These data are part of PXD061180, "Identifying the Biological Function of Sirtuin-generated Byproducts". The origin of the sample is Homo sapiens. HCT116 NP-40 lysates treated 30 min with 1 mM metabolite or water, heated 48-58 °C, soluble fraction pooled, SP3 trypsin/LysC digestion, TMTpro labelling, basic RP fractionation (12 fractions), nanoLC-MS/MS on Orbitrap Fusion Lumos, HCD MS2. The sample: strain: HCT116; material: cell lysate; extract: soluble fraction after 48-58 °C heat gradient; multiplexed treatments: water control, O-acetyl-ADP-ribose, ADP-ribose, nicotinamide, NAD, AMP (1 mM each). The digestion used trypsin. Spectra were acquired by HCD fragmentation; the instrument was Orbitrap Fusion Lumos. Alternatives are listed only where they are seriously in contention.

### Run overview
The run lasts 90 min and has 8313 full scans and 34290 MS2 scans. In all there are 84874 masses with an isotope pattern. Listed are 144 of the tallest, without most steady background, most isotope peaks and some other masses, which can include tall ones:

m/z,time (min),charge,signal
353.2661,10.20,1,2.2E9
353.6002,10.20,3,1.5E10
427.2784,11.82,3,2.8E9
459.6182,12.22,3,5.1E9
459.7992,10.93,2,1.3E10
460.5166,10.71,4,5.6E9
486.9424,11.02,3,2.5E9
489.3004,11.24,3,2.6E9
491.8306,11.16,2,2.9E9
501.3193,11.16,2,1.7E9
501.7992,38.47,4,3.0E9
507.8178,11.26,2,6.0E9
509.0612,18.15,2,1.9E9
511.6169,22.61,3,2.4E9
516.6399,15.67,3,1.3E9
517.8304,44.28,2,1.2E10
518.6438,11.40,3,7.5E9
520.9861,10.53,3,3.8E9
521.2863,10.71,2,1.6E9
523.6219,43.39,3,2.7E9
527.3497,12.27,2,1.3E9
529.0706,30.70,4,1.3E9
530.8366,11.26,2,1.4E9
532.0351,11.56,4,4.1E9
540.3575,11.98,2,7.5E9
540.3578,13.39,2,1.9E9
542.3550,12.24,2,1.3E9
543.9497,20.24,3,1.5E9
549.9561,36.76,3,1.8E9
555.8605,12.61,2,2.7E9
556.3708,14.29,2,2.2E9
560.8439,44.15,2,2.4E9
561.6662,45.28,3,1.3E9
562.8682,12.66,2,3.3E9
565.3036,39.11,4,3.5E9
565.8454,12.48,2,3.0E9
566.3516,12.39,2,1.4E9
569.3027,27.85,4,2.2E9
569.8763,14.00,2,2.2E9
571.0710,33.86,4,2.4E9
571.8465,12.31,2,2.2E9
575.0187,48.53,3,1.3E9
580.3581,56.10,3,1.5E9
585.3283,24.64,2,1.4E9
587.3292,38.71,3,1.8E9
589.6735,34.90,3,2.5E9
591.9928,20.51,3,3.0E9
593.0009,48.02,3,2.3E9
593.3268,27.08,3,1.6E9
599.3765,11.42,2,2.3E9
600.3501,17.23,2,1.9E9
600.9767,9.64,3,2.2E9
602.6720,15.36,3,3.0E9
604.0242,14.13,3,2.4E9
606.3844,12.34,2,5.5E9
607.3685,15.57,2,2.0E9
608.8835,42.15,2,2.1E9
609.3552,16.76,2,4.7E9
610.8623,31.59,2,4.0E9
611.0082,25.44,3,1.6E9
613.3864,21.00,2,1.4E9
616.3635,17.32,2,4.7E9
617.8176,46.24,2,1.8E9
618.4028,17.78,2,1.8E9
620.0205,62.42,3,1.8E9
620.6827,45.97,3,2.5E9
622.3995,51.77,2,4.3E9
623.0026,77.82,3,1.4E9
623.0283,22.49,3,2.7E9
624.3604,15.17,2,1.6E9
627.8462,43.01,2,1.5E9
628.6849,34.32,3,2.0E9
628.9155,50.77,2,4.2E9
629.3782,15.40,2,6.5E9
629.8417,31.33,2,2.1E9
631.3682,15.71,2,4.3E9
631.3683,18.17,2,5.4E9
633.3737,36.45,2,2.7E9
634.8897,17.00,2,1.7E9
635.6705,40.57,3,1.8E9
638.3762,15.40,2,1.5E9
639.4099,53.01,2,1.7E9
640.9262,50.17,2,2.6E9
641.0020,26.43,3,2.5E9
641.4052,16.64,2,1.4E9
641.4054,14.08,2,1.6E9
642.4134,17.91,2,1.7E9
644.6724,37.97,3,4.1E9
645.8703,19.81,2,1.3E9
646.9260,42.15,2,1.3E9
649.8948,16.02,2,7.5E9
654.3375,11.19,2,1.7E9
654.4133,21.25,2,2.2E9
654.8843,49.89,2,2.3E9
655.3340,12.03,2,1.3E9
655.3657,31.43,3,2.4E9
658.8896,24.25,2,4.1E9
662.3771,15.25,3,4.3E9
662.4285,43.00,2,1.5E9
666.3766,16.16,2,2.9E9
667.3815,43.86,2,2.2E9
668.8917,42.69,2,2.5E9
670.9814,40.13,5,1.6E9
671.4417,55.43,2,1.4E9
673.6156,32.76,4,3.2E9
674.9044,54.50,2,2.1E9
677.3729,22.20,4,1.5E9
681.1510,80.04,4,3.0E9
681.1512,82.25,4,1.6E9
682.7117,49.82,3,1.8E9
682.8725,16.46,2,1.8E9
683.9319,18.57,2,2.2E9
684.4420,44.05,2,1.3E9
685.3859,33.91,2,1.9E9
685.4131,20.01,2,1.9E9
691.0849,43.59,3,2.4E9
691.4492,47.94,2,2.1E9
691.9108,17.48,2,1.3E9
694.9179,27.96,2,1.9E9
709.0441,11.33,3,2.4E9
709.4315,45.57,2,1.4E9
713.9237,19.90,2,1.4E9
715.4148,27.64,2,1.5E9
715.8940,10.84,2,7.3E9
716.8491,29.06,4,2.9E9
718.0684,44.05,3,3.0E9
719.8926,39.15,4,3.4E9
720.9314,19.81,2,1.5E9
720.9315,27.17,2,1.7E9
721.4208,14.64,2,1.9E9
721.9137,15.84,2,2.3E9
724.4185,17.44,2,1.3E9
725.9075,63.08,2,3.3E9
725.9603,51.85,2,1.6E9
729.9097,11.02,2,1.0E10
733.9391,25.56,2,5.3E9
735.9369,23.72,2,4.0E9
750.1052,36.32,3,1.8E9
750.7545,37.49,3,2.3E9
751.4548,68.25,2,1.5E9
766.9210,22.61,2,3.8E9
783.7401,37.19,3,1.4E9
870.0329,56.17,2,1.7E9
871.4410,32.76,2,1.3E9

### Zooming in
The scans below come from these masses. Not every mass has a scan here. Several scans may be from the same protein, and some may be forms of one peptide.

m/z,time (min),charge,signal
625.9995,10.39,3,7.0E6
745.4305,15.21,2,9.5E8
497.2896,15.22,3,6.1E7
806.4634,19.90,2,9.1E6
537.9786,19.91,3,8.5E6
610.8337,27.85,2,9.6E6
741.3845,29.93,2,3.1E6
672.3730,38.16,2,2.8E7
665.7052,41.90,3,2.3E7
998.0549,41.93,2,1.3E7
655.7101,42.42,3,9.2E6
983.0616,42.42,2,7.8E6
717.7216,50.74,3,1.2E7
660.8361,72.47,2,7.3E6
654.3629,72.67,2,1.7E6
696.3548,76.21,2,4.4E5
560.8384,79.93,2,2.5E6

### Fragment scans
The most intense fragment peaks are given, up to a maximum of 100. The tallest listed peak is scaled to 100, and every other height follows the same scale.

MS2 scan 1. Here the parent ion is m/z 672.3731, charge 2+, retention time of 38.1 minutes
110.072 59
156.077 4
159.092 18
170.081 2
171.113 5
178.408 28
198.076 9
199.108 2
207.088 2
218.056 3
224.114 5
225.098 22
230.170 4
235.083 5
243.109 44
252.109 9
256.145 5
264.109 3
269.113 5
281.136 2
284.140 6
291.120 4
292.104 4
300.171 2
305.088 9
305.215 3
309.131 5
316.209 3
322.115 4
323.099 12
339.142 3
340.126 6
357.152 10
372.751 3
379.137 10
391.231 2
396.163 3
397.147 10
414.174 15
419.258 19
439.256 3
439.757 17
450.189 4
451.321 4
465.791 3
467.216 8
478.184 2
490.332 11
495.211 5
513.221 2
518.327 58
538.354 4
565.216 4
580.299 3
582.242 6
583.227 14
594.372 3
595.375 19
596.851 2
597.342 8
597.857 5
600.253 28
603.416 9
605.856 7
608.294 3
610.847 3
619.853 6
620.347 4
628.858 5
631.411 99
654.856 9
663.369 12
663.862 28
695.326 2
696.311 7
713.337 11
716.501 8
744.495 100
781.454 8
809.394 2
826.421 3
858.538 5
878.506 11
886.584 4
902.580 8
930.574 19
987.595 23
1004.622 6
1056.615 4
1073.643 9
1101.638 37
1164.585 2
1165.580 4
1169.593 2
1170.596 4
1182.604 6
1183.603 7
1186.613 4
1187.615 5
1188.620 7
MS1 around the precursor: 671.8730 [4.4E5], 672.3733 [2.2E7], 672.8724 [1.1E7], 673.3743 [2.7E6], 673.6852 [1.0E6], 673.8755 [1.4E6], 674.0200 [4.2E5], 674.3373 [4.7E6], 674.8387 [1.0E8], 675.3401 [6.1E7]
Labelled peaks: 243.109 y2 +HS, 357.152 y3 +N, 414.174 y4 +G, 600.253 y5 +W, 713.337 y6 +I, 826.421 y7 +I, 419.258 b1 +[+304.2071]-N, 518.327 b2 +V, 631.411 b3 +I, 744.495 b4 +I, 930.574 b5 +W, 987.595 b6 +G, 1101.638 b7 +N, 619.853 b8^2 +H, 225.098 y2-H2O, 339.142 y3-H2O, 340.126 y3-NH3, 396.163 y4-H2O, 397.147 y4-NH3, 582.242 y5-H2O, 583.227 y5-NH3, 695.326 y6-H2O, 696.311 y6-NH3, 809.394 y7-NH3, 610.847 b8-H2O^2, 490.332 a2, 603.416 a3, 716.501 a4, 902.580 a5, 1073.643 a7, 663.369 parent-H2O^2, 663.862 parent-NH3^2, 224.114 int. NH-CO, 252.109 int. NH, 300.171 int. IW, 309.131 int. GNH, 495.211 int. WGNH, 110.072 immonium H, 159.092 immonium W, 305.215 whole tag
Proposed sequence: [+304.2071]-NVIIWGNHS (0.99)
From: Malate dehydrogenase, cytoplasmic (MDH1, P40925)

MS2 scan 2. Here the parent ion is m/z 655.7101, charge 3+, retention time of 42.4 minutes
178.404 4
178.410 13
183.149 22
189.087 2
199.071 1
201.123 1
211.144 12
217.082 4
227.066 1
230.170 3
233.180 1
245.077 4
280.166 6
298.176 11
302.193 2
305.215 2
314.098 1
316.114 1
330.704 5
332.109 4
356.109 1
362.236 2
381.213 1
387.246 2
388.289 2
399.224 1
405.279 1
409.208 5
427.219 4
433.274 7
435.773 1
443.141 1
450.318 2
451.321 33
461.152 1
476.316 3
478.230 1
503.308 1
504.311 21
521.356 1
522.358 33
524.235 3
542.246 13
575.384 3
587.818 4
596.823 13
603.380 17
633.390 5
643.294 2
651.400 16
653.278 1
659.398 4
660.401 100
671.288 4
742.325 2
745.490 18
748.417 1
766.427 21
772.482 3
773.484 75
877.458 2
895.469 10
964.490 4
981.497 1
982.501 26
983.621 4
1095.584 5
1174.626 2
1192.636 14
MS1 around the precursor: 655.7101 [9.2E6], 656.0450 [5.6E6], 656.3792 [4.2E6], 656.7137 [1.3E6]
Labelled peaks: 451.321 y1 +K[+304.2071], 522.358 y2 +A, 651.400 y3 +E, 766.427 y4 +D, 895.469 y5 +E, 982.501 y6 +S, 1095.584 y7 +L, 1192.636 y8 +P, 596.823 y8^2, 362.236 b1 +[+304.2071]-G, 433.274 b2 +A, 504.311 b3 +A, 603.380 b4 +V, 660.401 b5 +G, 773.484 b6 +I, 983.621 b8 +PL, 633.390 y3-H2O, 748.417 y4-H2O, 877.458 y5-H2O, 964.490 y6-H2O, 1174.626 y8-H2O, 587.818 y8-H2O^2, 405.279 a2, 476.316 a3, 575.384 a4, 745.490 a6, 183.149 int. IP-CO, 189.087 int. SE-CO, 199.071 int. SE-H2O, 201.123 int. LS, 211.144 int. IP, 217.082 int. SE, 227.066 int. ED-H2O, 245.077 int. ED, 280.166 int. PLS-H2O, 298.176 int. PLS, 314.098 int. SED-H2O, 316.114 int. DEA, 332.109 int. SED, 427.219 int. PLSE, 461.152 int. SEDE, 542.246 int. PLSED, 671.288 int. PLSEDE, 305.215 whole tag
Proposed sequence: [+304.2071]-GAAVGIPLSEDEAK[+304.2071] (0.99)
From: Bifunctional purine biosynthesis protein ATIC (ATIC, P31939)

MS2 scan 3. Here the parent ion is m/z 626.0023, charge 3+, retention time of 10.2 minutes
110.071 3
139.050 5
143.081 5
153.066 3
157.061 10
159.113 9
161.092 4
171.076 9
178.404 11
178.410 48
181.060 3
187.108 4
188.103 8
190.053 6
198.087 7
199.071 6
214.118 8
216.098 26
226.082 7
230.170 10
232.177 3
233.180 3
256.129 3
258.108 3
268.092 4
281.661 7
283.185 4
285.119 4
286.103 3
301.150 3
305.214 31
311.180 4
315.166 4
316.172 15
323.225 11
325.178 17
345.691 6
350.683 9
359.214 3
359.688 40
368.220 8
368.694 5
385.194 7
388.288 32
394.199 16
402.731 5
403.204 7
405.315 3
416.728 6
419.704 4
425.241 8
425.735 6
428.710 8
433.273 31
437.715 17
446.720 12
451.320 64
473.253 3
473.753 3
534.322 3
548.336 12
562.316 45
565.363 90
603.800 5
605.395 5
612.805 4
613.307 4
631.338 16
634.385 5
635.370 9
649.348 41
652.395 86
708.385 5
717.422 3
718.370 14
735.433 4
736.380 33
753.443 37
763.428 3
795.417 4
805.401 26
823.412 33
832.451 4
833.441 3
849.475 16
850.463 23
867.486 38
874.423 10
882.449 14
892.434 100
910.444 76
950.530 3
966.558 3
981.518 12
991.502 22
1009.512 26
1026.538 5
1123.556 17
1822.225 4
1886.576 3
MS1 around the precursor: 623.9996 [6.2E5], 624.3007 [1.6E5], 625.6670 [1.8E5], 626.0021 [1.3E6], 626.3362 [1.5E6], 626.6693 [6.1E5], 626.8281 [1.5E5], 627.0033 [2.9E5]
Labelled peaks: 451.320 y1 +K[+304.2071], 565.363 y2 +N, 283.185 y2^2, 652.395 y3 +S, 753.443 y4 +T, 867.486 y5 +N, 966.558 y6 +V, 433.273 b1 +[+304.2071]-Q, 562.316 b2 +E, 649.348 b3 +S, 736.380 b4 +S, 823.412 b5 +S, 910.444 b6 +S, 1009.512 b7 +V, 1123.556 b8 +N, 548.336 y2-NH3, 634.385 y3-H2O, 635.370 y3-NH3, 735.433 y4-H2O, 368.220 y4-H2O^2, 849.475 y5-H2O, 850.463 y5-NH3, 425.241 y5-H2O^2, 425.735 y5-NH3^2, 631.338 b3-H2O, 718.370 b4-H2O, 805.401 b5-H2O, 892.434 b6-H2O, 991.502 b7-H2O, 534.322 a2, 708.385 a4, 795.417 a5, 882.449 a6, 981.518 a7, 159.113 int. SV-CO, 187.108 int. SV, 188.103 int. NT-CO, 198.087 int. NT-H2O, 214.118 int. VN, 216.098 int. NT, 301.150 int. SVN, 315.166 int. VNT, 305.214 whole tag
Proposed sequence: [+304.2071]-QESSSSVNTSNK[+304.2071] (0.99)
From: Tyrosine-protein phosphatase non-receptor type 13 (PTPN13, Q12923)

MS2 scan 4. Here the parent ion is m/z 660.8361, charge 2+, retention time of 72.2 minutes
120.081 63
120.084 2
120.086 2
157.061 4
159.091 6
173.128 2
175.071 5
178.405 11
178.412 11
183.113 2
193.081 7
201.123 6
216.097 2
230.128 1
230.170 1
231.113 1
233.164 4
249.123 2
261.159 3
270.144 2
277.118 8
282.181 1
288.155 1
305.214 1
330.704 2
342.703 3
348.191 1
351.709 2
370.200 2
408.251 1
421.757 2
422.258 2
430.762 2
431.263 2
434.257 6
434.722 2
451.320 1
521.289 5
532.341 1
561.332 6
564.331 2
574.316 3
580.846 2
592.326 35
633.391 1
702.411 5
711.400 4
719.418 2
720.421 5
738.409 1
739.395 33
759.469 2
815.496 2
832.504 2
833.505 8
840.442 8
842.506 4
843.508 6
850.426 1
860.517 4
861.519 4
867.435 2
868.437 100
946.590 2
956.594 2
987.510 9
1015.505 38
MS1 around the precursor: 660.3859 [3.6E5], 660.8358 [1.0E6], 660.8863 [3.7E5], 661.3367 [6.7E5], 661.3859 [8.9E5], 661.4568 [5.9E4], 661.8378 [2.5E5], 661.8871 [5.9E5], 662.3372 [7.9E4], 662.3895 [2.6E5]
Labelled peaks: 193.081 y2 +SS, 434.257 b1 +[+304.2071]-E, 521.289 b2 +S, 592.326 b3 +A, 739.395 b4 +F, 868.437 b5 +E, 1015.505 b6 +F, 175.071 y2-H2O, 288.155 y3-H2O, 574.316 b3-H2O, 850.426 b5-H2O, 564.331 a3, 711.400 a4, 840.442 a5, 987.510 a6, 173.128 int. LS-CO, 183.113 int. LS-H2O, 201.123 int. LS, 233.164 int. FL-CO, 249.123 int. FE-CO, 261.159 int. FL, 277.118 int. FE, 348.191 int. FLS, 120.081 immonium F, 305.214 whole tag
Proposed sequence: [+304.2071]-ESAFEFLSS (0.99)
From: Malate dehydrogenase, cytoplasmic (MDH1, P40925)

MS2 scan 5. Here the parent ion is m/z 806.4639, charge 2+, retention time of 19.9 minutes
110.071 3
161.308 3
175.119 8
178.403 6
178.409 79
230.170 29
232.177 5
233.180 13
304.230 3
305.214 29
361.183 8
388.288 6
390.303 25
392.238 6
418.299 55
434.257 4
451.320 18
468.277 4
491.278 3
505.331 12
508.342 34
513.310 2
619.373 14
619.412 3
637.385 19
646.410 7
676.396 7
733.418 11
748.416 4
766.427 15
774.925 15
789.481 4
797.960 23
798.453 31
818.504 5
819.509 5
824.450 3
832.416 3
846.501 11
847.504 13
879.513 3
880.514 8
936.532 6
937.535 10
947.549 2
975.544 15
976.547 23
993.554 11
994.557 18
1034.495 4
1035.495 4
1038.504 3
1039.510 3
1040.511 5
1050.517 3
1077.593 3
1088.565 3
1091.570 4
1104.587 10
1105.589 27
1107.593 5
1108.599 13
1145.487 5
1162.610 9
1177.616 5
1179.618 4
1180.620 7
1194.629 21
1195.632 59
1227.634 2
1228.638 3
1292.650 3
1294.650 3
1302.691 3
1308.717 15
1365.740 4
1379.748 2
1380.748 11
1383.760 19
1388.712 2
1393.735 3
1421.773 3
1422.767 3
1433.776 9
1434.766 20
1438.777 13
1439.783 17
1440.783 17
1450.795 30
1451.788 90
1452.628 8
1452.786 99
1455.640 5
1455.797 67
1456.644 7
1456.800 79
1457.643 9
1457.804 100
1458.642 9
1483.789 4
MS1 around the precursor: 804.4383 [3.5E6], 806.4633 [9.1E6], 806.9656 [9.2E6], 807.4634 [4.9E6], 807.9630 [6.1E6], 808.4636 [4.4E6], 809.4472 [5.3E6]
Labelled peaks: 451.320 y1 +K[+304.2071], 508.342 y2 +G, 637.385 y3 +E, 766.427 y4 +E, 879.513 y5 +L, 936.532 y6 +G, 993.554 y7 +G, 1107.593 y8 +N, 1194.629 y9 +S, 418.299 b1 +[+304.2071]-I, 505.331 b2 +S, 619.373 b3 +N, 676.396 b4 +G, 733.418 b5 +G, 846.501 b6 +L, 975.544 b7 +E, 1104.587 b8 +E, 748.416 y4-H2O, 390.303 a1, 818.504 a6, 947.549 a7, 305.214 whole tag, 819.509 a6 iso1
Proposed sequence: [+304.2071]-ISNGGLEEGK[+304.2071] (0.99)
From: Ubiquitin-like modifier-activating enzyme 5 (UBA5, Q9GZZ9)

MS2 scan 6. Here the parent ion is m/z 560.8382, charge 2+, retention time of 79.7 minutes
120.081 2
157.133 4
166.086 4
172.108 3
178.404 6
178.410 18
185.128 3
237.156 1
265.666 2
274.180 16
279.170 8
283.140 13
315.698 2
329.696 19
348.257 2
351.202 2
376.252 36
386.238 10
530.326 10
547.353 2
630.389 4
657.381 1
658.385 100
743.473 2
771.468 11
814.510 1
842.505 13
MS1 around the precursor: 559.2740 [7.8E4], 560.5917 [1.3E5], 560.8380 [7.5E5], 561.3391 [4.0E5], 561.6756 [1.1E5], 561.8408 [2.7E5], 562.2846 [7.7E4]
Labelled peaks: 166.086 y1 +F, 279.170 y2 +L, 376.252 b1 +[+304.2071]-A, 530.326 b3 +PG, 658.385 b4 +Q, 771.468 b5 +L, 842.505 b6 +A, 348.257 a1, 630.389 a4, 743.473 a5, 814.510 a6, 157.133 int. LA-CO, 185.128 int. LA, 283.140 int. PGQ, 120.081 immonium F
Proposed sequence: [+304.2071]-APGQLALF (0.99)
From: Bifunctional purine biosynthesis protein ATIC (ATIC, P31939)

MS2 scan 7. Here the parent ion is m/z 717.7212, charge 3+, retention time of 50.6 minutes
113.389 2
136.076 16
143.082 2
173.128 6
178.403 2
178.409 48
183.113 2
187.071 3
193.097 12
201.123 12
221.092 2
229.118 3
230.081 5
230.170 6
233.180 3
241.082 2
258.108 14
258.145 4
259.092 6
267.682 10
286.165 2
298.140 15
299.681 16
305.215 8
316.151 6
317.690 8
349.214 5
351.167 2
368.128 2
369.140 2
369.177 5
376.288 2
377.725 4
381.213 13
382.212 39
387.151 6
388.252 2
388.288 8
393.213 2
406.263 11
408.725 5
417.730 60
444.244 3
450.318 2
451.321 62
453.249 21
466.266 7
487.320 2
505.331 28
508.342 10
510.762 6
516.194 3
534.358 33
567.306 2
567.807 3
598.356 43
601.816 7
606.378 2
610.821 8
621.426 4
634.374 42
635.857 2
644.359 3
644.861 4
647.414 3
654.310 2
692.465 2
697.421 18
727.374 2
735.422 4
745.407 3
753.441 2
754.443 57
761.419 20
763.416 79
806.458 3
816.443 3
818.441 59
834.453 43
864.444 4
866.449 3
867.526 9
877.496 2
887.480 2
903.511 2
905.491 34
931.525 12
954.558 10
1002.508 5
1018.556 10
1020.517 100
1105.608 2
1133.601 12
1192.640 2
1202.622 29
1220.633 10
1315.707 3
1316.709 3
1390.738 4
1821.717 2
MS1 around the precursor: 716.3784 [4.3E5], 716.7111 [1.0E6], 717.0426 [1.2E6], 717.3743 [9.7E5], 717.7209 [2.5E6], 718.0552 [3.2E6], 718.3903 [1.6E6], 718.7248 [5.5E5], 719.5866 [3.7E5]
Labelled peaks: 451.321 y1 +K[+304.2071], 598.356 y2 +M[+15.9949], 299.681 y2^2, 761.419 y3 +Y, 381.213 y3^2, 818.441 y4 +G, 931.525 y5 +L, 466.266 y5^2, 1018.556 y6 +S, 406.263 b1 +[+304.2071]-T, 505.331 b2 +V, 634.374 b3 +E, 763.416 b4 +E, 834.453 b5 +A, 905.491 b6 +A, 1020.517 b7 +D, 1133.601 b8 +L, 1220.633 b9 +S, 1390.738 b11 +LG, 534.358 y2-CH4SO, 267.682 y2-CH4SO^2, 697.421 y3-CH4SO, 349.214 y3-CH4SO^2, 754.443 y4-CH4SO, 867.526 y5-CH4SO, 954.558 y6-CH4SO, 864.444 y13-H2O^2, 487.320 b2-H2O, 745.407 b4-H2O, 816.443 b5-H2O, 887.480 b6-H2O, 1002.508 b7-H2O, 1202.622 b9-H2O, 1315.707 b10-H2O, 606.378 a3, 735.422 a4, 806.458 a5, 877.496 a6, 1105.608 a8, 1192.640 a9, 143.082 int. AA, 173.128 int. LS-CO, 183.113 int. LS-H2O, 187.071 int. AD, 193.097 int. GY-CO, 201.123 int. LS, 221.092 int. GY, 229.118 int. VE, 241.082 int. EE-H2O, 258.108 int. AAD, 258.145 int. SLG, 259.092 int. EE, 298.140 int. DLS-H2O, 316.151 int. DLS, 368.128 int. GYM[+15.9949], 387.151 int. EAAD, 136.076 immonium Y, 305.215 whole tag, 1316.709 b10-H2O iso1
Proposed sequence: [+304.2071]-TVEEAADLSLGYM[+15.9949]K[+304.2071] (0.99)
From: Isoaspartyl peptidase/L-asparaginase (ASRGL1, Q7L266)

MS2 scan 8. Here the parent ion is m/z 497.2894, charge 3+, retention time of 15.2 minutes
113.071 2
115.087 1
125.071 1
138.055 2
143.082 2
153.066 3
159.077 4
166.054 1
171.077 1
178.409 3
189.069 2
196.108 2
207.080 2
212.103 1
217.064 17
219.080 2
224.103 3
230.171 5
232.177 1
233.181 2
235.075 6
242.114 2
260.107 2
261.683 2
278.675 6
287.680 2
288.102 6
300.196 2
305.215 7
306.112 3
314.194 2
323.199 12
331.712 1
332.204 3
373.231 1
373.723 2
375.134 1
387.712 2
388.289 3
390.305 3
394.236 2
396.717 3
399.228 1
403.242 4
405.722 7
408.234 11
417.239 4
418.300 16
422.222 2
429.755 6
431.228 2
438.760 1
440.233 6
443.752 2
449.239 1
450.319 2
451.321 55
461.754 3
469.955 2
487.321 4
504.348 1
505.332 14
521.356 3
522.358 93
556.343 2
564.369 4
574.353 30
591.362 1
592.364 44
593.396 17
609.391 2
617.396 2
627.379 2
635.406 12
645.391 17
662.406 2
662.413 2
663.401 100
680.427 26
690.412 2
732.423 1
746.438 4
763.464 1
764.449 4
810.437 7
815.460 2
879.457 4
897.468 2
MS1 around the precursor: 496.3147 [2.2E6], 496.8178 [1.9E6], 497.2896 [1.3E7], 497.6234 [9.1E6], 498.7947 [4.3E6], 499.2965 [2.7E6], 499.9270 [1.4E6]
Labelled peaks: 451.321 y1 +K[+304.2071], 522.358 y2 +A, 261.683 y2^2, 593.396 y3 +A, 680.427 y4 +S, 418.300 b1 +[+304.2071]-L, 505.332 b2 +S, 592.364 b3 +S, 663.401 b4 +A, 810.437 b5 +M[+15.9949], 897.468 b6 +S, 504.348 y2-H2O, 662.413 y4-H2O, 331.712 y4-H2O^2, 332.204 y4-NH3^2, 763.464 y5-CH4SO, 405.722 y5-NH3^2, 487.321 b2-H2O, 574.353 b3-H2O, 645.391 b4-H2O, 746.438 b5-CH4SO, 879.457 b6-H2O, 390.305 a1, 564.369 a3, 635.406 a4, 115.087 int. AA-CO, 143.082 int. AA, 159.077 int. SA, 207.080 int. M[+15.9949]S-CO, 217.064 int. M[+15.9949]S-H2O, 219.080 int. AM[+15.9949], 235.075 int. M[+15.9949]S, 288.102 int. SAM[+15.9949]-H2O, 306.112 int. SAM[+15.9949], 305.215 whole tag
Proposed sequence: [+304.2071]-LSSAM[+15.9949]SAAK[+304.2071] (0.99)
From: Malate dehydrogenase, cytoplasmic (MDH1, P40925)

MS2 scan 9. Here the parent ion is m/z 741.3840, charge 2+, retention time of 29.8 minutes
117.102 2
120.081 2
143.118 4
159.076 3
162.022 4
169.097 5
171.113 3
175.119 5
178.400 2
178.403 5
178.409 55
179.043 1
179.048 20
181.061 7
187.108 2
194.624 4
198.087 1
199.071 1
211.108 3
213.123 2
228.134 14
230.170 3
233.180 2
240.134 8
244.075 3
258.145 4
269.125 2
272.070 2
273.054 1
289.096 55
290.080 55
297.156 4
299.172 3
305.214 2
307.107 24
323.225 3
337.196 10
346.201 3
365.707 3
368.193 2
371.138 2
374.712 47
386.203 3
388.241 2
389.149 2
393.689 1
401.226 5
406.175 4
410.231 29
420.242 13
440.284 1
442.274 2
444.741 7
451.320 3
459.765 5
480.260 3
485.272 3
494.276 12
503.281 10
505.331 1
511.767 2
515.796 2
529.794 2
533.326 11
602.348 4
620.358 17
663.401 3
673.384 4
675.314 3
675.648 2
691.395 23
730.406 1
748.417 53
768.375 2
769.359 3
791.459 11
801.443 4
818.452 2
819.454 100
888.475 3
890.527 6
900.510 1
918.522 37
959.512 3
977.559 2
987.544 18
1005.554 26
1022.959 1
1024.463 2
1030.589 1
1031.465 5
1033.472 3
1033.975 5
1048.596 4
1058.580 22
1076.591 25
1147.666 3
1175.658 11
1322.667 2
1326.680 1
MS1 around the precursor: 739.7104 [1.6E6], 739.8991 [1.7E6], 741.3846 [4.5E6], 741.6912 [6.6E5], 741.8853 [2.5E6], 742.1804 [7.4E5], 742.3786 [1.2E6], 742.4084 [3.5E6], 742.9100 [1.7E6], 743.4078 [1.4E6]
Labelled peaks: 179.048 y1 +C[+57.0215], 307.107 y2 +Q, 406.175 y3 +V, 420.242 b1 +[+304.2071]-D, 533.326 b2 +L, 620.358 b3 +S, 691.395 b4 +A, 748.417 b5 +G, 819.454 b6 +A, 918.522 b7 +V, 1005.554 b8 +S, 1076.591 b9 +A, 1175.658 b10 +V, 289.096 y2-H2O, 290.080 y2-NH3, 389.149 y3-NH3, 602.348 b3-H2O, 673.384 b4-H2O, 730.406 b5-H2O, 801.443 b6-H2O, 900.510 b7-H2O, 987.544 b8-H2O, 1058.580 b9-H2O, 505.331 a2, 663.401 a4, 791.459 a6, 890.527 a7, 977.559 a8, 1048.596 a9, 1147.666 a10, 143.118 int. AV-CO, 159.076 int. SA, 169.097 int. VS-H2O, 171.113 int. AV, 187.108 int. VS, 228.134 int. VQ, 240.134 int. AVS-H2O, 258.145 int. AVS, 299.172 int. AVQ, 386.203 int. SAVQ, 305.214 whole tag
Proposed sequence: [+304.2071]-DLSAGAVSAVQC[+57.0215] (0.99)
From: Isoaspartyl peptidase/L-asparaginase (ASRGL1, Q7L266)

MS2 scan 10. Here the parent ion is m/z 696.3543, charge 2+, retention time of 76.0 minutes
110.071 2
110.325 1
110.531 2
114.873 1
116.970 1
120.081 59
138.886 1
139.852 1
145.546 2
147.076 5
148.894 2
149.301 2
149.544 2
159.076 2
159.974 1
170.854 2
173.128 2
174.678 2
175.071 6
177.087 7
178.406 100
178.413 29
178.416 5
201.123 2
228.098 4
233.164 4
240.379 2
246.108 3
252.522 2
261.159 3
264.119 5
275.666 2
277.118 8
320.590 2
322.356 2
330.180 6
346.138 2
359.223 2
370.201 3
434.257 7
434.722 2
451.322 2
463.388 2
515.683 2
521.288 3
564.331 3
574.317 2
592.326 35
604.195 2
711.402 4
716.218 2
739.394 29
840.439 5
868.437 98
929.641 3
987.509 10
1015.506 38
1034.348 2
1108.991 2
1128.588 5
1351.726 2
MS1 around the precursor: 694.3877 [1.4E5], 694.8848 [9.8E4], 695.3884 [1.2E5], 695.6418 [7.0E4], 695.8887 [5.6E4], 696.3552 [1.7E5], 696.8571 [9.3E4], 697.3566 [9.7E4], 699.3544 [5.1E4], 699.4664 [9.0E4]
Against scan 4, this peptide measures about 71.04 Da heavier. The peaks in common include that scan's b1, b2, b3, b4, b5 and b6. Shifted by that mass: that scan's y2 to 264.119 (y3 here).
Labelled peaks: 177.087 y2 +SA, 264.119 y3 +S, 434.257 b1 +[+304.2071]-E, 521.288 b2 +S, 592.326 b3 +A, 739.394 b4 +F, 868.437 b5 +E, 1015.506 b6 +F, 1128.588 b7 +L, 159.076 y2-H2O, 246.108 y3-H2O, 574.317 b3-H2O, 564.331 a3, 711.402 a4, 840.439 a5, 987.509 a6, 147.076 int. SS-CO, 173.128 int. LS-CO, 175.071 int. SS, 201.123 int. LS, 233.164 int. FL-CO, 261.159 int. FL, 277.118 int. FE, 120.081 immonium F
Proposed sequence: [+304.2071]-ESAFEFLSSA (0.99)
From: Malate dehydrogenase, cytoplasmic (MDH1, P40925)

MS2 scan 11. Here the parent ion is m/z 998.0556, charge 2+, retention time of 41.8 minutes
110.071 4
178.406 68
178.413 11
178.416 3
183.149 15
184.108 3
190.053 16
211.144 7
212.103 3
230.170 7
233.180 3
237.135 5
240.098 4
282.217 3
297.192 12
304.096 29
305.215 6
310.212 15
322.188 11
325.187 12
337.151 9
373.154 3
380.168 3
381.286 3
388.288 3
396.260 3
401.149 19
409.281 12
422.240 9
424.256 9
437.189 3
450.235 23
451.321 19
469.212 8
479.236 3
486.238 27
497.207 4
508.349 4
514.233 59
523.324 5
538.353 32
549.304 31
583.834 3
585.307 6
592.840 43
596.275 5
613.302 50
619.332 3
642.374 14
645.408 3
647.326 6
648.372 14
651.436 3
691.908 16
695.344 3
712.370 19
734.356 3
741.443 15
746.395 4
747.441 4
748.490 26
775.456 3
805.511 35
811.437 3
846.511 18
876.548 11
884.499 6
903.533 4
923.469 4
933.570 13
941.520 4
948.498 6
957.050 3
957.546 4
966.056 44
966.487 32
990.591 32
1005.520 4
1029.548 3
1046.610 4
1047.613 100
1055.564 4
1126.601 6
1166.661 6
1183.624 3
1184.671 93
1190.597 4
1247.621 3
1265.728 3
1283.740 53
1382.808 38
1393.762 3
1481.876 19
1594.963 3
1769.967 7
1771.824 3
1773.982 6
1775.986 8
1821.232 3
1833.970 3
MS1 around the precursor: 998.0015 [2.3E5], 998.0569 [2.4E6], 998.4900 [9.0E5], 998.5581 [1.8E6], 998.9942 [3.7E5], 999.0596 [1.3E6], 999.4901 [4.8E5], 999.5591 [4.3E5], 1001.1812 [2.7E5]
Labelled peaks: 451.321 y1 +K[+304.2071], 538.353 y2 +S, 651.436 y3 +I, 748.490 y4 +P, 805.511 y5 +G, 876.548 y6 +A, 933.570 y7 +G, 990.591 y8 +G, 1047.613 y9 +G, 1184.671 y10 +H, 592.840 y10^2, 1283.740 y11 +V, 642.374 y11^2, 1382.808 y12 +V, 691.908 y12^2, 1481.876 y13 +V, 741.443 y13^2, 1594.963 y14 +I, 846.511 y15^2 +P, 903.533 y16^2 +N, 190.053 b1 +[+42.0106]-M[+15.9949], 304.096 b2 +N, 401.149 b3 +P, 514.233 b4 +I, 613.302 b5 +V, 712.370 b6 +V, 811.437 b7 +V, 948.498 b8 +H, 1005.520 b9 +G, 1190.597 b12 +GGA, 1247.621 b13 +G, 1166.661 y10-H2O, 583.834 y10-H2O^2, 1265.728 y11-H2O, 240.098 b2-CH4SO, 337.151 b3-CH4SO, 450.235 b4-CH4SO, 497.207 b4-NH3, 549.304 b5-CH4SO, 596.275 b5-NH3, 648.372 b6-CH4SO, 695.344 b6-NH3, 747.441 b7-CH4SO, 884.499 b8-CH4SO, 941.520 b9-CH4SO, 1055.564 b11-CH4SO, 1126.601 b12-CH4SO, 1183.624 b13-CH4SO, 1393.762 b15-CH4SO, 373.154 a3, 486.238 a4, 585.307 a5, 966.056 parent-CH4SO^2, 183.149 int. PI-CO, 184.108 int. NP-CO, 211.144 int. PI, 212.103 int. NP, 237.135 int. VH, 310.212 int. PIV, 325.187 int. NPI, 409.281 int. PIVV, 424.256 int. NPIV, 508.349 int. PIVVV, 645.408 int. PIVVVH, 110.071 immonium H, 305.215 whole tag
Proposed sequence: [+42.0106]-M[+15.9949]NPIVVVHGGGAGPISK[+304.2071] (0.99)
From: Isoaspartyl peptidase/L-asparaginase (ASRGL1, Q7L266)

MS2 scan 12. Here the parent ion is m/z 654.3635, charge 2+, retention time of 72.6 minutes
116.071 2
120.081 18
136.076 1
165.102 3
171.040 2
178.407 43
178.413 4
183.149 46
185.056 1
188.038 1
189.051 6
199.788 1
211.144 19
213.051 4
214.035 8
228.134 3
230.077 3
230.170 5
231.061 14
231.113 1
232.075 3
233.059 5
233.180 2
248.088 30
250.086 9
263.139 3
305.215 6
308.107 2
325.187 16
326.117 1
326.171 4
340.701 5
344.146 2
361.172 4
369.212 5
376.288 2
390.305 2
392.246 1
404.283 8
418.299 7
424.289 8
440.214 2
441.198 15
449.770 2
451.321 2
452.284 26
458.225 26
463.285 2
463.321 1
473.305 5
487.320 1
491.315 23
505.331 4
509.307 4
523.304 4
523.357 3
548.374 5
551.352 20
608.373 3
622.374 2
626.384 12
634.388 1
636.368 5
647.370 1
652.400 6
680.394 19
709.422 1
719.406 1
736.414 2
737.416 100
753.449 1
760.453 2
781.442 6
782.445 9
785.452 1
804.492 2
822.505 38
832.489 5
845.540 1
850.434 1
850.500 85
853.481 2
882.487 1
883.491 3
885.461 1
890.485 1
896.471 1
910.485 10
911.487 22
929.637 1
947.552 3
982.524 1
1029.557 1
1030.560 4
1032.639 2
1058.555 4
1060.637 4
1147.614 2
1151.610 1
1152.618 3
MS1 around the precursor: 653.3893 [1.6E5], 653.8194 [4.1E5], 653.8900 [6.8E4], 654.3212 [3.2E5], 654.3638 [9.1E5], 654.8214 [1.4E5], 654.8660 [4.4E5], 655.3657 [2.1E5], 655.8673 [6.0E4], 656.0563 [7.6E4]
Labelled peaks: 248.088 y2 +ND, 361.172 y3 +I, 458.225 y4 +P, 452.284 b1 +[+304.2071]-F, 551.352 b2 +V, 680.394 b3 +E, 737.416 b4 +G, 850.500 b5 +L, 947.552 b6 +P, 1060.637 b7 +I, 230.077 y2-H2O, 231.061 y2-NH3, 344.146 y3-NH3, 440.214 y4-H2O, 441.198 y4-NH3, 719.406 b4-H2O, 832.489 b5-H2O, 424.289 a1, 523.357 a2, 652.400 a3, 709.422 a4, 822.505 a5, 1032.639 a7, 183.149 int. LP-CO, 211.144 int. LP, 228.134 int. IN, 325.187 int. PIN, 120.081 immonium F, 305.215 whole tag
Proposed sequence: [+304.2071]-FVEGLPIND (0.99)
From: Malate dehydrogenase, cytoplasmic (MDH1, P40925)

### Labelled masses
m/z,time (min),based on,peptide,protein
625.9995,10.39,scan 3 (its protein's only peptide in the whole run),[+304.2071]-QESSSSVNTSNK[+304.2071],PTPN13 (rests on one peptide)
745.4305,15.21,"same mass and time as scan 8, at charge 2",[+304.2071]-LSSAM[+15.9949]SAAK[+304.2071],MDH1
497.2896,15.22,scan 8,[+304.2071]-LSSAM[+15.9949]SAAK[+304.2071],MDH1
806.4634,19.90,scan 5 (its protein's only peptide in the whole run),[+304.2071]-ISNGGLEEGK[+304.2071],UBA5 (rests on one peptide)
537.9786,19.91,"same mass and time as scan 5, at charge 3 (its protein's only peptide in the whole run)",[+304.2071]-ISNGGLEEGK[+304.2071],UBA5 (rests on one peptide)
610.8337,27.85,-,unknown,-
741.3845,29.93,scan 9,[+304.2071]-DLSAGAVSAVQC[+57.0215],ASRGL1
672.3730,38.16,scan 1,[+304.2071]-NVIIWGNHS,MDH1
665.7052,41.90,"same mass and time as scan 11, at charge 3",[+42.0106]-M[+15.9949]NPIVVVHGGGAGPISK[+304.2071],ASRGL1
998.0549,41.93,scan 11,[+42.0106]-M[+15.9949]NPIVVVHGGGAGPISK[+304.2071],ASRGL1
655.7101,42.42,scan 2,[+304.2071]-GAAVGIPLSEDEAK[+304.2071],ATIC
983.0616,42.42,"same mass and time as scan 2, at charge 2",[+304.2071]-GAAVGIPLSEDEAK[+304.2071],ATIC
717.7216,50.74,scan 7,[+304.2071]-TVEEAADLSLGYM[+15.9949]K[+304.2071],ASRGL1
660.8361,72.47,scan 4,[+304.2071]-ESAFEFLSS,MDH1
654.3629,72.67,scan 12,[+304.2071]-FVEGLPIND,MDH1
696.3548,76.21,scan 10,[+304.2071]-ESAFEFLSSA,MDH1
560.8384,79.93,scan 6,[+304.2071]-APGQLALF,ATIC

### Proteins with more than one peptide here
- Scans 1, 4, 8, 10 and 12: 5 peptides of Malate dehydrogenase, cytoplasmic (MDH1, P40925). These scans cover residues 180-188, 240-248, 299-307 and 325-334 of its 334 residues.
- Scans 2 and 6: 2 peptides of Bifunctional purine biosynthesis protein ATIC (ATIC, P31939). These scans cover residues 2-9 and 272-285 of its 592 residues.
- Scans 7, 9 and 11: 3 peptides of Isoaspartyl peptidase/L-asparaginase (ASRGL1, Q7L266). These scans cover residues 1-17, 86-97 and 243-256 of its 308 residues.